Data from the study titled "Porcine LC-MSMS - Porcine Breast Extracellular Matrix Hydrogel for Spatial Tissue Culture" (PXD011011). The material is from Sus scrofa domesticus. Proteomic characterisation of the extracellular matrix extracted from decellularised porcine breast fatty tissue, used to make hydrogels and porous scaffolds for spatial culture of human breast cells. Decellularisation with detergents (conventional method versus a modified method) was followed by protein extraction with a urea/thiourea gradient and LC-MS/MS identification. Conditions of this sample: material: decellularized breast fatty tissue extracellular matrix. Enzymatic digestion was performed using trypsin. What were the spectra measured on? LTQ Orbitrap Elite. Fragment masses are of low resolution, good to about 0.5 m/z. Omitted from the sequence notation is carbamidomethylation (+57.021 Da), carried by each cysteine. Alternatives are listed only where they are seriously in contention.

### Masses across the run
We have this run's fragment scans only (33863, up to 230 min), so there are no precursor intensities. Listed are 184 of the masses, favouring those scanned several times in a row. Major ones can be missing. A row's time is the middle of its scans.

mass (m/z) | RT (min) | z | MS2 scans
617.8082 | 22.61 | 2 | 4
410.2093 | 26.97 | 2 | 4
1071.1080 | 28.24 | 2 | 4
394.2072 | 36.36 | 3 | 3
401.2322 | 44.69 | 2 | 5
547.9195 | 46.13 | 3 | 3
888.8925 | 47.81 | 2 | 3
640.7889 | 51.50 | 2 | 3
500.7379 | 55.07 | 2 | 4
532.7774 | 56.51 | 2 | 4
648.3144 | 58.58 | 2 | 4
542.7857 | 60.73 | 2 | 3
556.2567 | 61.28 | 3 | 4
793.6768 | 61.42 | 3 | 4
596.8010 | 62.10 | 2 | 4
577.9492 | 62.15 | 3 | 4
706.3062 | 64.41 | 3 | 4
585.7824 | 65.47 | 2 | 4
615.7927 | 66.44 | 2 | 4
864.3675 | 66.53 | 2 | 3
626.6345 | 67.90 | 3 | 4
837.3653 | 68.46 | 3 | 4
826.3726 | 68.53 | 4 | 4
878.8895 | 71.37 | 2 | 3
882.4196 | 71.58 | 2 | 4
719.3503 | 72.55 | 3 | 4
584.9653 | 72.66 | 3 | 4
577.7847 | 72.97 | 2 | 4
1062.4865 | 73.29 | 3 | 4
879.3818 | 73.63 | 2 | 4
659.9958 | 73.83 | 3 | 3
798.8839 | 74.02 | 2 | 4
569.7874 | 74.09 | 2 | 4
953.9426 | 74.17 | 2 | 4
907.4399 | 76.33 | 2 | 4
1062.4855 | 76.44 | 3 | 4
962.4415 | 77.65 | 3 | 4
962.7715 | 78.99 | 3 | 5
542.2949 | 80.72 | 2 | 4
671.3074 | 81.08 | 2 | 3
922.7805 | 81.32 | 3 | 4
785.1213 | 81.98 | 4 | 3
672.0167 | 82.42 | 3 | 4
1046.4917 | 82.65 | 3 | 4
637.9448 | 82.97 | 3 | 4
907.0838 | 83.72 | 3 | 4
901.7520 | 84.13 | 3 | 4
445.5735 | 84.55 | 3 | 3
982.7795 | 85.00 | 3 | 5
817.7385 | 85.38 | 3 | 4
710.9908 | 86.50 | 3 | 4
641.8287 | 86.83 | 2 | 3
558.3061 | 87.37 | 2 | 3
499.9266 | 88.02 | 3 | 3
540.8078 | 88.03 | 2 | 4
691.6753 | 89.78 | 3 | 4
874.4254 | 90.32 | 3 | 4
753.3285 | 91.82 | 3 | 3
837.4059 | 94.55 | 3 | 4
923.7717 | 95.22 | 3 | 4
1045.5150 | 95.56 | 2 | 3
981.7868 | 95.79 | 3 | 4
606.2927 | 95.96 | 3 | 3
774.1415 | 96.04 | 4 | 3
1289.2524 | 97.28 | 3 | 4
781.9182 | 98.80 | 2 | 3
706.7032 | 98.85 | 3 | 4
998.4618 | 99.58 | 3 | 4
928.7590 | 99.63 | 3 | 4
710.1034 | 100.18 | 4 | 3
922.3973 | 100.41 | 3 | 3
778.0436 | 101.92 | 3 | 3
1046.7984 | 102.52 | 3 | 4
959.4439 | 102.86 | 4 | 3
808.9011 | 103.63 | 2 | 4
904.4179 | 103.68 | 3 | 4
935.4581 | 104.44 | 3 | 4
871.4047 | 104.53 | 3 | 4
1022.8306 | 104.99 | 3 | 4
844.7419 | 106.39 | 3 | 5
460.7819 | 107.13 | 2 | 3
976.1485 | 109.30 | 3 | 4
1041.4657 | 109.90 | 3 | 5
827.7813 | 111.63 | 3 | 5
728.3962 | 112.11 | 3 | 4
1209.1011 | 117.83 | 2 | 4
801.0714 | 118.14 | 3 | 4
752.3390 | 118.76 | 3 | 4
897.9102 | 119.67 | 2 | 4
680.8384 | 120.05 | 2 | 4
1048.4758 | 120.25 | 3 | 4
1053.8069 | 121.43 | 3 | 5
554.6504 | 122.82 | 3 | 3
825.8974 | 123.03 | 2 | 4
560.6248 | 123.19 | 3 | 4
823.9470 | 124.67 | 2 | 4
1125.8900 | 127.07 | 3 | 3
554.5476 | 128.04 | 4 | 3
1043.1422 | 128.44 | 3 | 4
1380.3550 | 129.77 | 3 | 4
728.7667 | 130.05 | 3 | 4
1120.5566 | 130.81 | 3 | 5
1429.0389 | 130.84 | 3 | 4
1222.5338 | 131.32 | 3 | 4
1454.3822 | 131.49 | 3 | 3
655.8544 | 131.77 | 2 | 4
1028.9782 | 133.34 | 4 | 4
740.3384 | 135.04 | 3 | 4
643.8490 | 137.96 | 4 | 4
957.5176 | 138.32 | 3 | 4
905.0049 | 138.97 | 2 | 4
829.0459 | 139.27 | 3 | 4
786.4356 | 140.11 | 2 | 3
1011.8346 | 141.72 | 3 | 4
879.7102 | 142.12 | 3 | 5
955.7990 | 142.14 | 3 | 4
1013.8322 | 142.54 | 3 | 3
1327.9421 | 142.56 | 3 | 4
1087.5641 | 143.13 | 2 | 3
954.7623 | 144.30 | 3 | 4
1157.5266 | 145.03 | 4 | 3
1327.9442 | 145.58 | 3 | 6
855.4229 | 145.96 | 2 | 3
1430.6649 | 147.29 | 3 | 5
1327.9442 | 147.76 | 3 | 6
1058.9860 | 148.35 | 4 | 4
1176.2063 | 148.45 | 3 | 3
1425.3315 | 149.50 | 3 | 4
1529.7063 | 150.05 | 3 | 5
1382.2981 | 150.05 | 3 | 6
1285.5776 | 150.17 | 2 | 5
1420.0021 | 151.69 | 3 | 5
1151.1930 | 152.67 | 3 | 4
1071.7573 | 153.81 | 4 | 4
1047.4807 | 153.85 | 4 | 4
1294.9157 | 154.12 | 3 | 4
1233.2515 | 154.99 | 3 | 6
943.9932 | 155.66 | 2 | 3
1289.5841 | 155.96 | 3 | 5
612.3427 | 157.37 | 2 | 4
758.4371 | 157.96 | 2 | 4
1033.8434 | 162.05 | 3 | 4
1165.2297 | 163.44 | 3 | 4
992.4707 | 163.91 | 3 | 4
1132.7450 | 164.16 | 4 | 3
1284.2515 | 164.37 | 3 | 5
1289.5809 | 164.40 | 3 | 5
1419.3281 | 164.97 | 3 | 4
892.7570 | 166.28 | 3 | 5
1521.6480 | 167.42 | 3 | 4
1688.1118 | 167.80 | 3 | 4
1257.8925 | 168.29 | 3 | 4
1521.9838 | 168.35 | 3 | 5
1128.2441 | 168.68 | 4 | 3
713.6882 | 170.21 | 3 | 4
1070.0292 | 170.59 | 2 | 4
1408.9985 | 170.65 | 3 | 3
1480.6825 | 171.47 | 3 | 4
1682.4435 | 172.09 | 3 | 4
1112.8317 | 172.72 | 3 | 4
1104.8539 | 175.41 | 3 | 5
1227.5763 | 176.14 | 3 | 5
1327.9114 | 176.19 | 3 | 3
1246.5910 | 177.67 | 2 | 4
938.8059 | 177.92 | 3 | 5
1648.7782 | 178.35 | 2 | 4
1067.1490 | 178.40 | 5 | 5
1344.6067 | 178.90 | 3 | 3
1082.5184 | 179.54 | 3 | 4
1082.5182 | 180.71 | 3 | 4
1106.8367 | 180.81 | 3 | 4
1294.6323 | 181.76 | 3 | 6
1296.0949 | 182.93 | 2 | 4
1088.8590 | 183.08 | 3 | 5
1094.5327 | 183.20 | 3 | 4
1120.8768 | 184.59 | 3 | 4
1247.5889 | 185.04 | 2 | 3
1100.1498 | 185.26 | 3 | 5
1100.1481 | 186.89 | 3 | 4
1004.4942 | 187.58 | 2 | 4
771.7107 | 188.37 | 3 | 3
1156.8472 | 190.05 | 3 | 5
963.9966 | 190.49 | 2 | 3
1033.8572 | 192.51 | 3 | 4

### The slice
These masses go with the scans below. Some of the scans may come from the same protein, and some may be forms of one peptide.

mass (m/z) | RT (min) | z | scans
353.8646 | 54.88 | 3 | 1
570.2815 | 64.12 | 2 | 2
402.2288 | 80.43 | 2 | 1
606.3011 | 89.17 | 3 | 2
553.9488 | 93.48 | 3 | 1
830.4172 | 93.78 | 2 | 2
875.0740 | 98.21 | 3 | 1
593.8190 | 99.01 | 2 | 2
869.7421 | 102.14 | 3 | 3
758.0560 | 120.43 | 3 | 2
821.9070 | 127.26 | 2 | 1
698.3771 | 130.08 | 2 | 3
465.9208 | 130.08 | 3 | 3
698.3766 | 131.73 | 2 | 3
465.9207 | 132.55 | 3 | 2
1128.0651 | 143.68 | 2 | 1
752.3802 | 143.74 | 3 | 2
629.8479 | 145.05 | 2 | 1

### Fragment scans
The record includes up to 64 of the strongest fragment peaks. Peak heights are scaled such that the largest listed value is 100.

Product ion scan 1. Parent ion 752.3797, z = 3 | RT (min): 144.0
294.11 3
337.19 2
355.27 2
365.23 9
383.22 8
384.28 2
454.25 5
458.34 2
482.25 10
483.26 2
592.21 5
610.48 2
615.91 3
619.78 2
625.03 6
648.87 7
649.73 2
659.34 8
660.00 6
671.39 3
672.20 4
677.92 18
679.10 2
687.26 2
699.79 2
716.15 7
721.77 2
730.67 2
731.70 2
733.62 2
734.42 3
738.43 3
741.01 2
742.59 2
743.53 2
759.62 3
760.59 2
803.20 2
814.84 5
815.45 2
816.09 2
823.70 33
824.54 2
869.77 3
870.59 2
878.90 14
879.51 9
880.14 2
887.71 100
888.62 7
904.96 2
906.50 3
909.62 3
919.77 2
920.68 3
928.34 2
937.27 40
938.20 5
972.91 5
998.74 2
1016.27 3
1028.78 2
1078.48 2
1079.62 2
Labelled peaks:
ion	m/z
y11^2	615.91
y12^2 +S	659.34
y14^2 +SI	759.62
y15^2 +Q	823.70
y16^2 +Q	887.71
y17^2 +V	937.27
y19^2 +SA	1016.27
y19^3	677.92
b4	383.22
b5 +V	482.25
b7 +QQ	738.43
b3-18	294.11
b4-18	365.23
y16-17^2 or y16-18^2	878.90
b4 M+1	384.28
b5 M+1	483.26
Putative peptide: (-17.03)-QISAVQQSISDAEQRGENALK, probability 99%
From: Keratin, type II cytoskeletal 1 (KRT1, A0A8D1UWX1) (or a close relative)

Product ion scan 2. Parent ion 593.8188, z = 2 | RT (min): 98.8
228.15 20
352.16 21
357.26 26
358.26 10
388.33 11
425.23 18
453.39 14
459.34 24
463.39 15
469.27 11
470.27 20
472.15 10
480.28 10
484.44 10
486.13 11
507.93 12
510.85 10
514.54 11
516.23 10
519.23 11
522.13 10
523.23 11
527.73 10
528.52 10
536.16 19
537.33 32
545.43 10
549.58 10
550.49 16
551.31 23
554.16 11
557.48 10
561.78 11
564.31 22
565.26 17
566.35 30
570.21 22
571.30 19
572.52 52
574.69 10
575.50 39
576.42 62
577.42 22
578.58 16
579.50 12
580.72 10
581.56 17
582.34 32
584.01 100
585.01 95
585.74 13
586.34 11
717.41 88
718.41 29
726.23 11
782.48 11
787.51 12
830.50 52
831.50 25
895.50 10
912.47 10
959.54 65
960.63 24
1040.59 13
Labelled peaks:
ion	m/z
y3 +LQK	388.33
y4 +A	459.34
y6 +EE	717.41
y7 +L	830.50
y8 +E	959.54
y8^2	480.28
y9^2 +N	537.33
b2 +LN	228.15
b3 +E	357.26
b4 +L	470.27
b8	912.47
b9 +Q	1040.59
b5-17	582.34
b8-17	895.50
y6 M+1	718.41
y7 M+1	831.50
y8 M+1	960.63
Putative peptide: LNELEEALQK, probability 99%
From: Keratin, type II cytoskeletal 1 (KRT1, A0A8D1UWX1) (or a close relative)

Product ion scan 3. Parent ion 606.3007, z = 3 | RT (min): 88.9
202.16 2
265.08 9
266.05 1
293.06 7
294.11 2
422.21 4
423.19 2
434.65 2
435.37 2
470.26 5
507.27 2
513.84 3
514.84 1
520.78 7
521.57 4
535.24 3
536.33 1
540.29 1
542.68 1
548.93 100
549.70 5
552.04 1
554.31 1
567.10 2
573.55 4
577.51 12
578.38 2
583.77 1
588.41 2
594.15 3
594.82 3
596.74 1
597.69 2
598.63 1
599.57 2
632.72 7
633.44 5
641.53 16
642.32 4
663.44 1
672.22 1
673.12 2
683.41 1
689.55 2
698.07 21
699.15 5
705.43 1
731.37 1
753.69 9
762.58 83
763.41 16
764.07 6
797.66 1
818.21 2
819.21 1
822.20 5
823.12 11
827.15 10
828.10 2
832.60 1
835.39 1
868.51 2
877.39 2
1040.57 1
Labelled peaks:
ion	m/z
y8^2	434.65
y9^2 +A	470.26
y10^2 +T	520.78
y11^2 +I	577.51
y12^2 +Q	641.53
y13^2 +L	698.07
y14^2 +E	762.58
y15^2 +E	827.15
b2 +YE	293.06
b3 +E	422.21
b4 +L	535.24
a2	265.08
y14-18^2 or y14-17^2	753.69
b4 M+1	536.33
Putative peptide: YEELQITAGQHGDNLK via the M+1 peak, probability 99%
From: Keratin, type II cytoskeletal 1 (KRT1, A0A8D1UWX1) (or a close relative)

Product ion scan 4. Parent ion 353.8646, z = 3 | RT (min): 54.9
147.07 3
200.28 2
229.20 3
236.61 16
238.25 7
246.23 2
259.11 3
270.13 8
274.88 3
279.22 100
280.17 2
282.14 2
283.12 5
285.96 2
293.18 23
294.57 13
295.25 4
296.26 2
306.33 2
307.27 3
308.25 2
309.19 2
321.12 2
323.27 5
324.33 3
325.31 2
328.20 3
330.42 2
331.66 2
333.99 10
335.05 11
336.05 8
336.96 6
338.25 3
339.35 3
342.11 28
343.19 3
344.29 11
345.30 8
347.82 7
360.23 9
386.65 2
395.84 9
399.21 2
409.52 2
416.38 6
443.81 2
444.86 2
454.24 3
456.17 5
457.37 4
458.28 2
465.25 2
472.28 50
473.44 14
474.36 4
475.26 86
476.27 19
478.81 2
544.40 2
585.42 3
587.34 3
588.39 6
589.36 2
Labelled peaks:
ion	m/z
y1 +K	147.07
y2 +V	246.23
y3 +N	360.23
y4 +D	475.26
y5 +I	588.39
y5^2	294.57
y7^2 +SD	395.84
b2 +LR	270.13
b4 +SD	472.28
b4^2	236.61
b5 +I	585.42
b5^2	293.18
b4 M+1	473.44
y4 M+1	476.27
y5 M+1	589.36
Putative peptide: LRSDIDNVK, probability 99%
From: Keratin, type II cytoskeletal 1 (KRT1, A0A8D1UWX1) (or a close relative)

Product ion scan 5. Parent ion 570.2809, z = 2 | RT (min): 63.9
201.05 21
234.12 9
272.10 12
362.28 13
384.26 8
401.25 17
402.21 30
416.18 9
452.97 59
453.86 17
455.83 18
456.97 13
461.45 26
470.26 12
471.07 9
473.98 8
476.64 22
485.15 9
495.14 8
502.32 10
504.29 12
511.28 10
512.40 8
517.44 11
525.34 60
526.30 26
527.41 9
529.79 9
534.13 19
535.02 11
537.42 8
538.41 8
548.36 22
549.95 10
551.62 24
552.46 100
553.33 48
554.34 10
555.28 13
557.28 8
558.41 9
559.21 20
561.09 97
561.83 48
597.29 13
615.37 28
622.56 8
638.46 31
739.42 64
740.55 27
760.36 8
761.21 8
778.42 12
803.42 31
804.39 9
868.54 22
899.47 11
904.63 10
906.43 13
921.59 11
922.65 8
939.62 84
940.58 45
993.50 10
Labelled peaks:
ion	m/z
y2 +SK	234.12
y3 +Q	362.28
y4 +Y	525.34
y5 +L	638.46
y6 +T	739.42
y7 +E	868.54
y8 +A	939.62
y8^2	470.26
b2 +AE	201.05
b3 +A	272.10
b4 +E	401.25
b5 +T	502.32
b6 +L	615.37
b7 +Y	778.42
b8 +Q	906.43
b9 +S	993.50
b6-18	597.29
b7-18	760.36
precursor-18^2	561.09
y4 M+1	526.30
y6 M+1	740.55
y8 M+1	940.58
Putative peptide: AEAETLYQSK, probability 99%
From: Keratin, type II cytoskeletal 1 (KRT1, A0A8D1UWX1) (or a close relative)

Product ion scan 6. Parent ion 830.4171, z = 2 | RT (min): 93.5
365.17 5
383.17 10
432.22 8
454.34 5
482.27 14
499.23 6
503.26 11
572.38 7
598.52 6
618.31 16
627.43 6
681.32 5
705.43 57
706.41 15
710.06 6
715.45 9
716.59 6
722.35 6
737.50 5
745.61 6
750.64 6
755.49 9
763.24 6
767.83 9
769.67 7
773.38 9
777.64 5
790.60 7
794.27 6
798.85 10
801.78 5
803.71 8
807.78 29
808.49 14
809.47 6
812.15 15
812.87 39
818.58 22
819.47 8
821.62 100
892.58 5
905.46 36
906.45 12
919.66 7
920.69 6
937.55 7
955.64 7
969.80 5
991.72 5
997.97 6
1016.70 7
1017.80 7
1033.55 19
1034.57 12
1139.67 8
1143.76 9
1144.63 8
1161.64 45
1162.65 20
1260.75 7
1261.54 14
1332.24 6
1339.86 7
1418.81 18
Labelled peaks:
ion	m/z
y3 +EQR	432.22
y4 +A	503.26
y5 +D	618.31
y6 +S	705.43
y7 +I	818.58
y8 +S	905.46
y9 +Q	1033.55
y10 +Q	1161.64
y11 +V	1260.75
y13 +SA	1418.81
y13^2	710.06
b5	499.23
b6 +Q	627.43
b7 +Q	755.49
b9 +SI	955.64
b4-17	383.17
b5-17	482.27
b7-18	737.50
b9-18	937.55
b11-18	1139.67
b13-18	1339.86
precursor-18^2	821.62
y6 M+1	706.41
y7 M+1	819.47
y8 M+1	906.45
y9 M+1	1034.57
y10 M+1	1162.65
Putative peptide: QISAVQQSISDAEQR, probability 99%
From: Keratin, type II cytoskeletal 1 (KRT1, A0A8D1UWX1) (or a close relative)

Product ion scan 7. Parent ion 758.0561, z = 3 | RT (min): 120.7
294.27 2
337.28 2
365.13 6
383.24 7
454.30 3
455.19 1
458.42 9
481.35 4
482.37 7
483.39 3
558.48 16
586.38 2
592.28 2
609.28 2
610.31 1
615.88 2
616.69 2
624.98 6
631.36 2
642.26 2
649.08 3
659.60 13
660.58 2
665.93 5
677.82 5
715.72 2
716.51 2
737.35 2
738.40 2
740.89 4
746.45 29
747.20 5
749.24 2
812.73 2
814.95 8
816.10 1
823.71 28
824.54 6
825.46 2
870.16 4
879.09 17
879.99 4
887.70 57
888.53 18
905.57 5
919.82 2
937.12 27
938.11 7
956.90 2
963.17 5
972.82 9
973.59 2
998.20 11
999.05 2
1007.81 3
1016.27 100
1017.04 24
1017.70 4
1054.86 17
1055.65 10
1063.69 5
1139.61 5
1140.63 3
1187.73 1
Compared with scan 1, the neutral mass is about 17.03 Da heavier. Recurring here: that scan's y12^2, y15^2, y16^2, y17^2 and y19^2.
Labelled peaks:
ion	m/z
y8^2	458.42
y10^2 +AE	558.48
y12^2 +SD	659.60
y15^2 +QSI	823.71
y16^2 +Q	887.70
y17^2 +V	937.12
y18^2 +A	972.82
y19^2 +S	1016.27
b4-17	383.24
b5-18	481.35
b6-18	609.28
b11-18	1139.61
b19-18^2	998.20
b11-18 M+1	1140.63
Putative peptide: QISAVQQSISDAEQRGENALK, probability 99%
From: Keratin, type II cytoskeletal 1 (KRT1, A0A8D1UWX1) (or a close relative)

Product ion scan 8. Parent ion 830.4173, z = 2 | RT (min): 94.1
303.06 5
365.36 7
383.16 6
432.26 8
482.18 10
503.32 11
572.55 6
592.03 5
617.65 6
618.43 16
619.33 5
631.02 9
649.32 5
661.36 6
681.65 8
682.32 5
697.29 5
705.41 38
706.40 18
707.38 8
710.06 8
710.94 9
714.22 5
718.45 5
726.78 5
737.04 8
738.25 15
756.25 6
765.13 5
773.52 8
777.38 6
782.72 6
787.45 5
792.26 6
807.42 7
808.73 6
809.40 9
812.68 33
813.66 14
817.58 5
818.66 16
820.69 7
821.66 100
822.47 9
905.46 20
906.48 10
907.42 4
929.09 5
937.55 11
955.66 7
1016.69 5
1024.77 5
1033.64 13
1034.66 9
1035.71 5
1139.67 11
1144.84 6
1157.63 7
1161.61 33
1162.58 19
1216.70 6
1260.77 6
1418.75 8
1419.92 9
The same precursor as scan 6. The peaks in common include scan 6's y6, y7, y8, y9, y10, y11, y13 and y13^2.
Labelled peaks:
ion	m/z
y2 +QR	303.06
y3 +E	432.26
y4 +A	503.32
y5 +D	618.43
y6 +S	705.41
y7 +I	818.66
y8 +S	905.46
y9 +Q	1033.64
y10 +Q	1161.61
y11 +V	1260.77
y11^2	631.02
y13 +SA	1418.75
y13^2	710.06
b9	955.66
b11 +SD	1157.63
y9-17	1016.69
b4-17	383.16
b5-17	482.18
b9-18	937.55
b10-18	1024.77
b11-18	1139.67
precursor-18^2	821.66
y5 M+1	619.33
y6 M+1	706.40
y8 M+1	906.48
y9 M+1	1034.66
y10 M+1	1162.58
Putative peptide: QISAVQQSISDAEQR, probability 99%
From: Keratin, type II cytoskeletal 1 (KRT1, A0A8D1UWX1) (or a close relative)

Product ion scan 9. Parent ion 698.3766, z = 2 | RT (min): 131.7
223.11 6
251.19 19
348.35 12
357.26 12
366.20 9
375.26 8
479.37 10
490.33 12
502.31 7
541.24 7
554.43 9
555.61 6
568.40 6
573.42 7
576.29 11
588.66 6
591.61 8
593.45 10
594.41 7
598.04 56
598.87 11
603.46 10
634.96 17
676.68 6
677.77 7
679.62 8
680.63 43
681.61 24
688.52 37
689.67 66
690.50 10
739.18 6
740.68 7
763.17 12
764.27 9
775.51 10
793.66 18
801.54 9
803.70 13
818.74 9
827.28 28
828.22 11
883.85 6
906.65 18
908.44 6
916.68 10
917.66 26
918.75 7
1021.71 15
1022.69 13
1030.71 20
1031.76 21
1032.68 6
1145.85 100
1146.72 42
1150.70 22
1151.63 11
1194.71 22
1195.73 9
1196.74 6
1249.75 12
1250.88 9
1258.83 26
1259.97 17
Labelled peaks:
ion	m/z
y3 +EVK	375.26
y4 +D	490.33
y5 +I	603.46
y7 +SI	803.70
y8 +N	917.66
y9 +L	1030.71
y10 +D	1145.85
y10^2	573.42
y11 +L	1258.83
b2 +HL	251.19
b3 +D	366.20
b4 +L	479.37
b5 +N	593.45
b6 +S	680.63
b7 +I	793.66
b8 +I	906.65
b9 +D	1021.71
b10 +E	1150.70
b11 +V	1249.75
y3-18	357.26
b3-18	348.35
b7-18	775.51
precursor-18^2	689.67
b6 M+1	681.61
y8 M+1	918.75
y10 M+1	1146.72
b10 M+1	1151.63
b11 M+1	1250.88
y11 M+1	1259.97
Putative peptide: HLDLNSIIDEVK, probability 99%
From: Keratin, type II cytoskeletal 1 (KRT1, A0A8D1UWX1) (or a close relative)

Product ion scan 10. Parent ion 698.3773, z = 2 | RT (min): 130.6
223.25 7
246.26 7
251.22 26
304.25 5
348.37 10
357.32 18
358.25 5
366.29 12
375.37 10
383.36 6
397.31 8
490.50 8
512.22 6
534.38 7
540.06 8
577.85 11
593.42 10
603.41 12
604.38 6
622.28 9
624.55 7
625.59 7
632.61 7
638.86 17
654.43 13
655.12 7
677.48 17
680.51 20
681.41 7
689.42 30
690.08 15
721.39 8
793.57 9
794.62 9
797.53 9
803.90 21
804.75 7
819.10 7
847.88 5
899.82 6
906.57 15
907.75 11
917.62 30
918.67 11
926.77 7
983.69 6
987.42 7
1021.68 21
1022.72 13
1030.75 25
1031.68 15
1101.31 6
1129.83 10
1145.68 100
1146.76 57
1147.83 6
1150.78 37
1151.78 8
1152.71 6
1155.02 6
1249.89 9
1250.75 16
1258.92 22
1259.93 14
The same precursor as scan 9. Recurring here: scan 9's b11, y3, y4, y5, y8, y9, y10 and y11.
Labelled peaks:
ion	m/z
y2 +VK	246.26
y3 +E	375.37
y4 +D	490.50
y5 +I	603.41
y8 +NSI	917.62
y9 +L	1030.75
y10 +D	1145.68
y11 +L	1258.92
b2 +HL	251.22
b3 +D	366.29
b5 +LN	593.42
b6 +S	680.51
b7 +I	793.57
b7^2	397.31
b8 +I	906.57
b9 +D	1021.68
b10 +E	1150.78
b11 +V	1249.89
y3-18	357.32
b3-18	348.37
a2	223.25
precursor-18^2	689.42
y5 M+1	604.38
b6 M+1	681.41
b8 M+1	907.75
y8 M+1	918.67
b9 M+1	1022.72
y9 M+1	1031.68
y10 M+1	1146.76
b10 M+1	1151.78
y11 M+1	1259.93
Putative peptide: HLDLNSIIDEVK, probability 99%
From: Keratin, type II cytoskeletal 1 (KRT1, A0A8D1UWX1) (or a close relative)

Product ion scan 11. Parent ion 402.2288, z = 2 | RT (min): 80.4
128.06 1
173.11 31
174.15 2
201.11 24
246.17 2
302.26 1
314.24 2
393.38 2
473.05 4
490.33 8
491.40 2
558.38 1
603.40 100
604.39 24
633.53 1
Relative to scan 9, this peptide measures about 592.30 Da lighter. The peaks in common include scan 9's y4 and y5. Shifted by that mass: scan 9's b7 to 201.11 (b2 here), b8 to 314.24 (b3 here), b10 to 558.38 (b5 here).
Labelled peaks:
ion	m/z
y2 +VK	246.17
y4 +DE	490.33
y5 +I	603.40
b2 +SI	201.11
b3 +I	314.24
b5 +DE	558.38
a2	173.11
precursor-18^2	393.38
y4 M+1	491.40
y5 M+1	604.39
Putative peptide: SIIDEVK, probability 95%
From: Keratin, type II cytoskeletal 1 (KRT1, A0A8D1UWX1) (or a close relative)

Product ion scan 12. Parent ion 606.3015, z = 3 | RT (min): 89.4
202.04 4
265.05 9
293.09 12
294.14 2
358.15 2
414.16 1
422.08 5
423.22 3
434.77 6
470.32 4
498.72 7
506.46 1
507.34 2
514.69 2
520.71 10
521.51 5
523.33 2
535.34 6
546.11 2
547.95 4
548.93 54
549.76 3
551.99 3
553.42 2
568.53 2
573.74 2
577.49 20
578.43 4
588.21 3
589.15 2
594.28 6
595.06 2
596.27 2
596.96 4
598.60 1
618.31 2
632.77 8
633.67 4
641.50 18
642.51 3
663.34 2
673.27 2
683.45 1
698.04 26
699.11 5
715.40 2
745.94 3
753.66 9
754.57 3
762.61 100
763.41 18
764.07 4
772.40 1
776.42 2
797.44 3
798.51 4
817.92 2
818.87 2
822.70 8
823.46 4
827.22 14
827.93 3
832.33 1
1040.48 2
Labelled peaks:
ion	m/z
y8^2	434.77
y9^2 +A	470.32
y10^2 +T	520.71
y11^2 +I	577.49
y12^2 +Q	641.50
y13^2 +L	698.04
y14^2 +E	762.61
y15^2 +E	827.22
b2 +YE	293.09
b3 +E	422.08
b4 +L	535.34
b5 +Q	663.34
y14-18^2	753.66
a2	265.05
y12-17^2 or y12-18^2	632.77
Putative peptide: YEELQITAGQHGDNLK via the M+1 peak, probability 99%
From: Keratin, type II cytoskeletal 1 (KRT1, A0A8D1UWX1) (or a close relative)

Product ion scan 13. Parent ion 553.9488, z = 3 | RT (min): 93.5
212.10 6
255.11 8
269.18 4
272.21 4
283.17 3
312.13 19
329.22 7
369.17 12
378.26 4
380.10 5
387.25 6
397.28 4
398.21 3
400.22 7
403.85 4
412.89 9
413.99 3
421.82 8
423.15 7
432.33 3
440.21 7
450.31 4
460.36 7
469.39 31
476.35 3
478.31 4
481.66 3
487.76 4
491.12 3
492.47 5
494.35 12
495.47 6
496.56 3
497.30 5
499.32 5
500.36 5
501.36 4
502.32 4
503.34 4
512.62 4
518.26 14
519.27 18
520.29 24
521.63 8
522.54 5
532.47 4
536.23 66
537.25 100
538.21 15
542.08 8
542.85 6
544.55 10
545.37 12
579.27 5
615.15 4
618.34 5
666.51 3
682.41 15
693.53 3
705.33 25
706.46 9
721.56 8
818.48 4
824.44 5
Same neutral mass as scan 8, in a different charge state. The peaks in common include scan 8's y3, y5, y6 and y7.
Labelled peaks:
ion	m/z
y3 +EQR	432.33
y5 +DA	618.34
y6 +S	705.33
y7 +I	818.48
b3 +QIS	329.22
b4 +A	400.22
b5 +V	499.32
b3-17	312.13
b7-18^2	369.17
b8-18^2	412.89
b9-18^2	469.39
y6 M+1	706.46
Putative peptide: QISAVQQSISDAEQR, probability 90%
From: Keratin, type II cytoskeletal 1 (KRT1, A0A8D1UWX1) (or a close relative)

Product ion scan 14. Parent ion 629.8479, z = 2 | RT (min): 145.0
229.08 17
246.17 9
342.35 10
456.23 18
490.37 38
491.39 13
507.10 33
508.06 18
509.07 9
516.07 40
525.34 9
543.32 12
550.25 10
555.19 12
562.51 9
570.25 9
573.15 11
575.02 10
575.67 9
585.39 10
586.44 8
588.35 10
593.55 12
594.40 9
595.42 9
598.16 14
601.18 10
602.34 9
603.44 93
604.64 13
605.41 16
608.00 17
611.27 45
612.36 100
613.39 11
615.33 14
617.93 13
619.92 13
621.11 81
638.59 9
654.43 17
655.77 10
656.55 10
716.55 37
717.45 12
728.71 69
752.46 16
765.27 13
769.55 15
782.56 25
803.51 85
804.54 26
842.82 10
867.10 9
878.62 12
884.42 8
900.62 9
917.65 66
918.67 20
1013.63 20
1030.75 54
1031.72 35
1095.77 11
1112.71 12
Relative to scan 9, this peptide measures about 137.06 Da lighter. Shared peaks include scan 9's y4, y5, y7, y8 and y9. Shifted by that mass: that scan's b3 to 229.08 (b2 here), b4 to 342.35 (b3 here), b5 to 456.23 (b4 here), b6 to 543.32 (b5 here), b7 to 656.55 (b6 here).
Labelled peaks:
ion	m/z
y2 +VK	246.17
y4 +DE	490.37
y5 +I	603.44
y6 +I	716.55
y7 +S	803.51
y8 +N	917.65
y9 +L	1030.75
y9^2	516.07
b2 +LD	229.08
b3 +L	342.35
b4 +N	456.23
b5 +S	543.32
b6 +I	656.55
b7 +I	769.55
b9 +DE	1013.63
b10 +V	1112.71
y5-18	585.39
b5-18	525.34
b7-17	752.46
precursor-18^2	621.11
y4 M+1	491.39
y5 M+1	604.64
y6 M+1	717.45
y7 M+1	804.54
y8 M+1	918.67
y9 M+1	1031.72
Putative peptide: LDLNSIIDEVK, probability 99%
From: Keratin, type II cytoskeletal 1 (KRT1, A0A8D1UWX1) (or a close relative)

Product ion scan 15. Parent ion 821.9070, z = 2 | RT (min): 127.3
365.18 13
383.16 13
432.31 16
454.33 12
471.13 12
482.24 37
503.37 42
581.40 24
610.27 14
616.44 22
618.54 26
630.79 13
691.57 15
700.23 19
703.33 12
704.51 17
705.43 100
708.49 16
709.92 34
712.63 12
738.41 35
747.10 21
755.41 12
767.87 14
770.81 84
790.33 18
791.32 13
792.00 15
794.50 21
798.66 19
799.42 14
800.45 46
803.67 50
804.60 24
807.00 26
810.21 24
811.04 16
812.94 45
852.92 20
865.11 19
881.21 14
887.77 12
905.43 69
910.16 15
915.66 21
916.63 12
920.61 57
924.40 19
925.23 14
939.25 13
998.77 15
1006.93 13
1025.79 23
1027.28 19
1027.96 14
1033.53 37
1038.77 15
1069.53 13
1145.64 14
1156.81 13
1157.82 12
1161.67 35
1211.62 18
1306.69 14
Against scan 6, this peptide measures about 17.02 Da lighter. Recurring here: that scan's y3, y4, y5, y6, y8, y9, y10 and y13^2. Moved by the same mass: that scan's b5 to 482.24, b6 to 610.27, b7 to 738.41.
Labelled peaks:
ion	m/z
y3 +EQR	432.31
y4 +A	503.37
y5 +D	618.54
y6 +S	705.43
y8 +SI	905.43
y9 +Q	1033.53
y10 +Q	1161.67
y10^2	581.40
y13^2 +SAV	709.92
b4	383.16
b5 +V	482.24
b6 +Q	610.27
b7 +Q	738.41
b10 +SIS	1025.79
b12 +DA	1211.62
b4-18	365.18
b9-18	920.61
a5	454.33
precursor-18^2	812.94
Putative peptide: (-17.03)-QISAVQQSISDAEQR, probability 99%
From: Keratin, type II cytoskeletal 1 (KRT1, A0A8D1UWX1) (or a close relative)

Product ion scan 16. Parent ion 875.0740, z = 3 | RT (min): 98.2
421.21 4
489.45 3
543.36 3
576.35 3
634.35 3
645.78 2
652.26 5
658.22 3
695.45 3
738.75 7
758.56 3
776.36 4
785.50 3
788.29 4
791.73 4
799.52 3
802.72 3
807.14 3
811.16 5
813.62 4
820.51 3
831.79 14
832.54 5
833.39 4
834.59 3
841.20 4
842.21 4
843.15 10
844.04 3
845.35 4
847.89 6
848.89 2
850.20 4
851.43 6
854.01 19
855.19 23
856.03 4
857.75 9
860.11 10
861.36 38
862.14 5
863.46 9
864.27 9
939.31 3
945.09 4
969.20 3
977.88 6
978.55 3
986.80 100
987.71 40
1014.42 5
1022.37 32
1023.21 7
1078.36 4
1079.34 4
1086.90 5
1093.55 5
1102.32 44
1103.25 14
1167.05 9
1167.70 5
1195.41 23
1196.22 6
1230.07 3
Labelled peaks:
ion	m/z
y6	576.35
y8 +SI	776.36
y10 +HT	1014.42
y17^2	831.79
y20^2 +PNV	986.80
y21^2 +A	1022.37
y22^2 +C	1102.32
y23^2 +E	1167.05
y24^2 +G	1195.41
b4	421.21
b6 +CA	652.26
b8 +PN	863.46
Putative peptide: M(+15.99)SGECAPNVSVSVSTSHTSISGGSIR, probability 99%
From: Keratin, type II cytoskeletal 1 (KRT1, A0A8D1UWX1) (or a close relative)

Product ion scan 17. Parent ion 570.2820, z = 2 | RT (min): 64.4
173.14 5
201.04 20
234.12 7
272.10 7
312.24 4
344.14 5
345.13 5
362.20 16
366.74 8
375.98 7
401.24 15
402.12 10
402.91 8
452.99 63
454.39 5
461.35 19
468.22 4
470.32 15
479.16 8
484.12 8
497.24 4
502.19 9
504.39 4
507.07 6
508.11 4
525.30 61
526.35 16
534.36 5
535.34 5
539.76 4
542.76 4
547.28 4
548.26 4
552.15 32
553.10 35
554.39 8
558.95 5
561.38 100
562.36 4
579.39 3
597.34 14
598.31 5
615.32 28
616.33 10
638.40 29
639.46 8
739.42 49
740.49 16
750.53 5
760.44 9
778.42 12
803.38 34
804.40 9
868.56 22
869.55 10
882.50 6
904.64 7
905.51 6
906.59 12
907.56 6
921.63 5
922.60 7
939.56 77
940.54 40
Same precursor as scan 5. Shared peaks include that scan's y2, y3, y4, y5, y6, y7, y8 and y8^2.
Labelled peaks:
ion	m/z
y2 +SK	234.12
y3 +Q	362.20
y4 +Y	525.30
y5 +L	638.40
y6 +T	739.42
y7 +E	868.56
y8 +A	939.56
y8^2	470.32
b2 +AE	201.04
b3 +A	272.10
b4 +E	401.24
b5 +T	502.19
b6 +L	615.32
b7 +Y	778.42
b8 +Q	906.59
y3-18	344.14
y3-17	345.13
y8-18^2	461.35
b6-18	597.34
b7-18	760.44
a2	173.14
precursor-18^2	561.38
y4 M+1	526.35
b6-18 M+1	598.31
b6 M+1	616.33
y5 M+1	639.46
y6 M+1	740.49
y7 M+1	869.55
b8 M+1	907.56
y8 M+1	940.54
Putative peptide: AEAETLYQSK, probability 99%
From: Keratin, type II cytoskeletal 1 (KRT1, A0A8D1UWX1) (or a close relative)

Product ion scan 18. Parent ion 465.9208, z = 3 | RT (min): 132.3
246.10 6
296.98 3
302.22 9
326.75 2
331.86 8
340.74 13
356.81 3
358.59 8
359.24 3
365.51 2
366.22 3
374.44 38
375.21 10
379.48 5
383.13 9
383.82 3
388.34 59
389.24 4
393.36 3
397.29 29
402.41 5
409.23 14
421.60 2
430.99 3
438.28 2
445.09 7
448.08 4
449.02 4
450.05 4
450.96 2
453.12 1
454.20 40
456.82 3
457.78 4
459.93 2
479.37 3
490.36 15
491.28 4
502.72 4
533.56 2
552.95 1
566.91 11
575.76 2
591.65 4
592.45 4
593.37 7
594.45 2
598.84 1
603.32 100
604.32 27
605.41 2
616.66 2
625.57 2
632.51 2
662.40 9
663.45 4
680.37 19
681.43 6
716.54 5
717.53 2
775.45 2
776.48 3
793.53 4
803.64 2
Same neutral mass as scan 10, in a different charge state, but 2 min later. Shared peaks include scan 10's b3, b5, b6, b7, b7^2, y3, y4 and y5.
Labelled peaks:
ion	m/z
y3 +EVK	375.21
y4 +D	490.36
y5 +I	603.32
y5^2	302.22
y6 +I	716.54
b3 +HLD	366.22
b4 +L	479.37
b5 +N	593.37
b6 +S	680.37
b6^2	340.74
b7 +I	793.53
b7^2	397.29
b8^2 +I	454.20
b6-18	662.40
b7-18	775.45
b7-18^2	388.34
b10-18^2	566.91
y4 M+1	491.28
b5 M+1	594.45
y5 M+1	604.32
b6-18 M+1	663.45
b6 M+1	681.43
y6 M+1	717.53
Putative peptide: HLDLNSIIDEVK, probability 99%
From: Keratin, type II cytoskeletal 1 (KRT1, A0A8D1UWX1) (or a close relative)

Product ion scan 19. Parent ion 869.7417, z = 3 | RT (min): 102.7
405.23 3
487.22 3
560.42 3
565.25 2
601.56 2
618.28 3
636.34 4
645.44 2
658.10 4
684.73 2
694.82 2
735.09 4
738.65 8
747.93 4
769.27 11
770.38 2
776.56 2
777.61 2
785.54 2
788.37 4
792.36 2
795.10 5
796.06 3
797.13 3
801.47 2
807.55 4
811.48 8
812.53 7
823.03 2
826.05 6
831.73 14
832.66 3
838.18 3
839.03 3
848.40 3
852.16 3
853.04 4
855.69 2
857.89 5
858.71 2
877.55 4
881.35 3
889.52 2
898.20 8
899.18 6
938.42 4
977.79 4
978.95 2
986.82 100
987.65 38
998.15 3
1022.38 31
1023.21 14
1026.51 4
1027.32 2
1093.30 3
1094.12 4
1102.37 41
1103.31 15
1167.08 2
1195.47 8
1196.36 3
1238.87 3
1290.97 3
Against scan 16, the neutral mass is about 16.00 Da lighter. Shared peaks include scan 16's y8, y17^2, y20^2, y21^2 and y22^2. Shifted by that mass: scan 16's b4 to 405.23.
Labelled peaks:
ion	m/z
y8	776.56
y9 +T	877.55
y13^2	645.44
y17^2	831.73
y20^2 +PNV	986.82
y21^2 +A	1022.38
y22^2 +C	1102.37
b4	405.23
b5 +C	565.25
Putative peptide: MSGECAPNVSVSVSTSHTSISGGSIR, probability 99%
From: Keratin, type II cytoskeletal 1 (KRT1, A0A8D1UWX1) (or a close relative)

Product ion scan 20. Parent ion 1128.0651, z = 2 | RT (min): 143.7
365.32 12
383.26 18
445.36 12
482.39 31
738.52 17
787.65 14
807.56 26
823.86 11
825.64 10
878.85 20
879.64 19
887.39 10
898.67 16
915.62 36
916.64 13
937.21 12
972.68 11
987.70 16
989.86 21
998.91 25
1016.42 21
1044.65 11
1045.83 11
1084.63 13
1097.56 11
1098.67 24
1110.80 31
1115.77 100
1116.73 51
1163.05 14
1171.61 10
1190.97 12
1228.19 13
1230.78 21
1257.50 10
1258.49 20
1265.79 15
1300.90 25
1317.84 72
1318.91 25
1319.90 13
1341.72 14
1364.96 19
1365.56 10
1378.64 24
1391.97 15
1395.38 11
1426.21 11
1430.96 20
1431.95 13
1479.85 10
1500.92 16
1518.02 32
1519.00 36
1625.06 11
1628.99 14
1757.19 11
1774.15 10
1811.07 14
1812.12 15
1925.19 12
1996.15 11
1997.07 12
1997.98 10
The same neutral mass as scan 1, at another charge and at about the same time. Recurring here: that scan's b4, b5, b7, y15^2, y17^2 and y19^2.
Labelled peaks:
ion	m/z
y4	445.36
y7 +RGE	787.65
y8 +Q	915.62
y9 +E	1044.65
y10 +A	1115.77
y11 +D	1230.78
y12 +S	1317.84
y13 +I	1430.96
y14 +S	1518.02
y15^2 +Q	823.86
y16 +Q	1774.15
y17^2 +V	937.21
y18^2 +A	972.68
y19^2 +S	1016.42
b4	383.26
b5 +V	482.39
b7 +QQ	738.52
b8 +S	825.64
b15	1625.06
b17 +GE	1811.07
b18 +N	1925.19
b19 +A	1996.15
y8-17	898.67
y10-17	1098.67
y14-17	1500.92
y15-17	1628.99
b4-18	365.32
b8-18	807.56
y8 M+1	916.64
y10 M+1	1116.73
y12 M+1	1318.91
y13 M+1	1431.95
y14 M+1	1519.00
b17 M+1	1812.12
b19 M+1	1997.07
Putative peptide: (-17.03)-QISAVQQSISDAEQRGENALK, probability 99%
From: Keratin, type II cytoskeletal 1 (KRT1, A0A8D1UWX1) (or a close relative)

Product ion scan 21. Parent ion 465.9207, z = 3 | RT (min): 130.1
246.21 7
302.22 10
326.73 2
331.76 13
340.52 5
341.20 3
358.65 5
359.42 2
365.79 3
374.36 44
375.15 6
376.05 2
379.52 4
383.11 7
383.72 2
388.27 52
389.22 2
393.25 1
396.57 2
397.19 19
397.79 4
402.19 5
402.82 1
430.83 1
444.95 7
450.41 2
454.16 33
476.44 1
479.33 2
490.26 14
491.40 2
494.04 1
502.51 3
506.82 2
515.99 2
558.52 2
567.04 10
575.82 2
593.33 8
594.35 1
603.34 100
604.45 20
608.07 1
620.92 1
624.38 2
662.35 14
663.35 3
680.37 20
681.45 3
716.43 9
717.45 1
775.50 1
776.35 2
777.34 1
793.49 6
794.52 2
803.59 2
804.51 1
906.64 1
Same neutral mass as scan 10, in a different charge state. Shared peaks include that scan's b5, b6, b7, b7^2, y2, y4 and y5.
Labelled peaks:
ion	m/z
y2 +VK	246.21
y4 +DE	490.26
y5 +I	603.34
y5^2	302.22
y6 +I	716.43
y6^2	358.65
y7^2 +S	402.19
y9^2 +LN	515.99
b4	479.33
b5 +N	593.33
b6 +S	680.37
b7 +I	793.49
b7^2	397.19
b8^2 +I	454.16
b6-18	662.35
b6-18^2	331.76
b7-18^2	388.27
b10-18^2	567.04
y4 M+1	491.40
b5 M+1	594.35
y5 M+1	604.45
b6 M+1	681.45
y6 M+1	717.45
b7 M+1	794.52
Putative peptide: HLDLNSIIDEVK, probability 99%
From: Keratin, type II cytoskeletal 1 (KRT1, A0A8D1UWX1) (or a close relative)

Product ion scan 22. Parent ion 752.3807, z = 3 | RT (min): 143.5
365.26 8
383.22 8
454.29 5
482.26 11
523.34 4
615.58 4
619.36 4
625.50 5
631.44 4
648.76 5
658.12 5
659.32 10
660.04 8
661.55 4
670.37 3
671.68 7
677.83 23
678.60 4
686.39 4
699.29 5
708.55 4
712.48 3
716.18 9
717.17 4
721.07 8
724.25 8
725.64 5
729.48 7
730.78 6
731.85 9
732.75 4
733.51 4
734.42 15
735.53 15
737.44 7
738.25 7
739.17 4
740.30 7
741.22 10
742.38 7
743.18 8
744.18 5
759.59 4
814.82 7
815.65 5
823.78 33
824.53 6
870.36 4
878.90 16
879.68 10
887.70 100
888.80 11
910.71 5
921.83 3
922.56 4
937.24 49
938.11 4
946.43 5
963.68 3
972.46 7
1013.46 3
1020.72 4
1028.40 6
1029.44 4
Same precursor as scan 1. Shared peaks include that scan's b4, b5, b7, y12^2, y15^2, y16^2, y17^2 and y19^3.
Labelled peaks:
ion	m/z
y6	631.44
y12^2	659.32
y13^2 +I	716.18
y15^2 +QS	823.78
y16^2 +Q	887.70
y17^2 +V	937.24
y19^3 +SA	677.83
b4	383.22
b5 +V	482.26
b7 +QQ	738.25
b4-18	365.26
y16-17^2 or y16-18^2	878.90
b7 M+1	739.17
Putative peptide: (-17.03)-QISAVQQSISDAEQRGENALK, probability 90%
From: Keratin, type II cytoskeletal 1 (KRT1, A0A8D1UWX1) (or a close relative)

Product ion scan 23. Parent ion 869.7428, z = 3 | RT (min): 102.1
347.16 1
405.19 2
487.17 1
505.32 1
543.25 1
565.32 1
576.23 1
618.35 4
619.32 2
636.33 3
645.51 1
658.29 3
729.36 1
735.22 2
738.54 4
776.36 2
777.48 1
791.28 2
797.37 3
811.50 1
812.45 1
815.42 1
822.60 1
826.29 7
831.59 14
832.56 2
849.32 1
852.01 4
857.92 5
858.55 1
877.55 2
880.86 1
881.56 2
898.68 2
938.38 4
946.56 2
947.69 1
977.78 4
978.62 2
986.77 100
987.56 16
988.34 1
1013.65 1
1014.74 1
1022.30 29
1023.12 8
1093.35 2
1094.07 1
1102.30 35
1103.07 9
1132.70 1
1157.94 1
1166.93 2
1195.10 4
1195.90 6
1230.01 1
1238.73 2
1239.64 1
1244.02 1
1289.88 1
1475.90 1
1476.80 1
The same precursor as scan 19. Shared peaks include that scan's y9, y17^2, y20^2, y21^2 and y22^2.
Labelled peaks:
ion	m/z
y9	877.55
y15^2	738.54
y17^2 +SV	831.59
y19^2 +NV	938.38
y20^2 +P	986.77
y20^3	658.29
y21^2 +A	1022.30
y22^2 +C	1102.30
y23^2 +E	1166.93
y24^2 +G	1195.10
y25^2 +S	1238.73
y25^3	826.29
b6-18	618.35
b6-18 M+1	619.32
Putative peptide: MSGECAPNVSVSVSTSHTSISGGSIR, probability 99%
From: Keratin, type II cytoskeletal 1 (KRT1, A0A8D1UWX1) (or a close relative)

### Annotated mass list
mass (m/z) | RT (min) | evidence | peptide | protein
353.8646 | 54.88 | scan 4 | LRSDIDNVK | KRT1 (or a close relative)
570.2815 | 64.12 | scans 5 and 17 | AEAETLYQSK | KRT1 (or a close relative)
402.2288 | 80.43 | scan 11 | SIIDEVK | KRT1 (or a close relative)
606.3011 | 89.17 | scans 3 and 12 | YEELQITAGQHGDNLK via the M+1 peak | KRT1 (or a close relative)
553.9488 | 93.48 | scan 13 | QISAVQQSISDAEQR | KRT1 (or a close relative)
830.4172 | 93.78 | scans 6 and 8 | QISAVQQSISDAEQR | KRT1 (or a close relative)
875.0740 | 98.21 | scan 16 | M(+15.99)SGECAPNVSVSVSTSHTSISGGSIR | KRT1 (or a close relative)
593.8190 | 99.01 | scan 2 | LNELEEALQK | KRT1 (or a close relative)
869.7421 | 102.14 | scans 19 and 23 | MSGECAPNVSVSVSTSHTSISGGSIR | KRT1 (or a close relative)
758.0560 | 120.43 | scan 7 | QISAVQQSISDAEQRGENALK | KRT1 (or a close relative)
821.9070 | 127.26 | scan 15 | (-17.03)-QISAVQQSISDAEQR | KRT1 (or a close relative)
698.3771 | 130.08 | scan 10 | HLDLNSIIDEVK | KRT1 (or a close relative)
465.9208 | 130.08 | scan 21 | HLDLNSIIDEVK | KRT1 (or a close relative)
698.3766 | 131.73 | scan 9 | HLDLNSIIDEVK | KRT1 (or a close relative)
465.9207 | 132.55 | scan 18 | HLDLNSIIDEVK | KRT1 (or a close relative)
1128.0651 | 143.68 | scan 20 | (-17.03)-QISAVQQSISDAEQRGENALK | KRT1 (or a close relative)
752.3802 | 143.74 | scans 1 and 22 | (-17.03)-QISAVQQSISDAEQRGENALK | KRT1 (or a close relative)
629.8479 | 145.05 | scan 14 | LDLNSIIDEVK | KRT1 (or a close relative)

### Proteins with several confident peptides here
- Scans 1, 2, 3, 4, 5, 6, 7, 8, 9, 10, 11, 12, 13, 14, 15, 16, 17, 18, 19, 20, 21, 22 and 23: 10 peptides of Keratin, type II cytoskeletal 1 (KRT1, A0A8D1UWX1). These scans cover residues 350-361, 373-398, 414-422, 424-444, 450-459 and 499-524 of its 629 residues.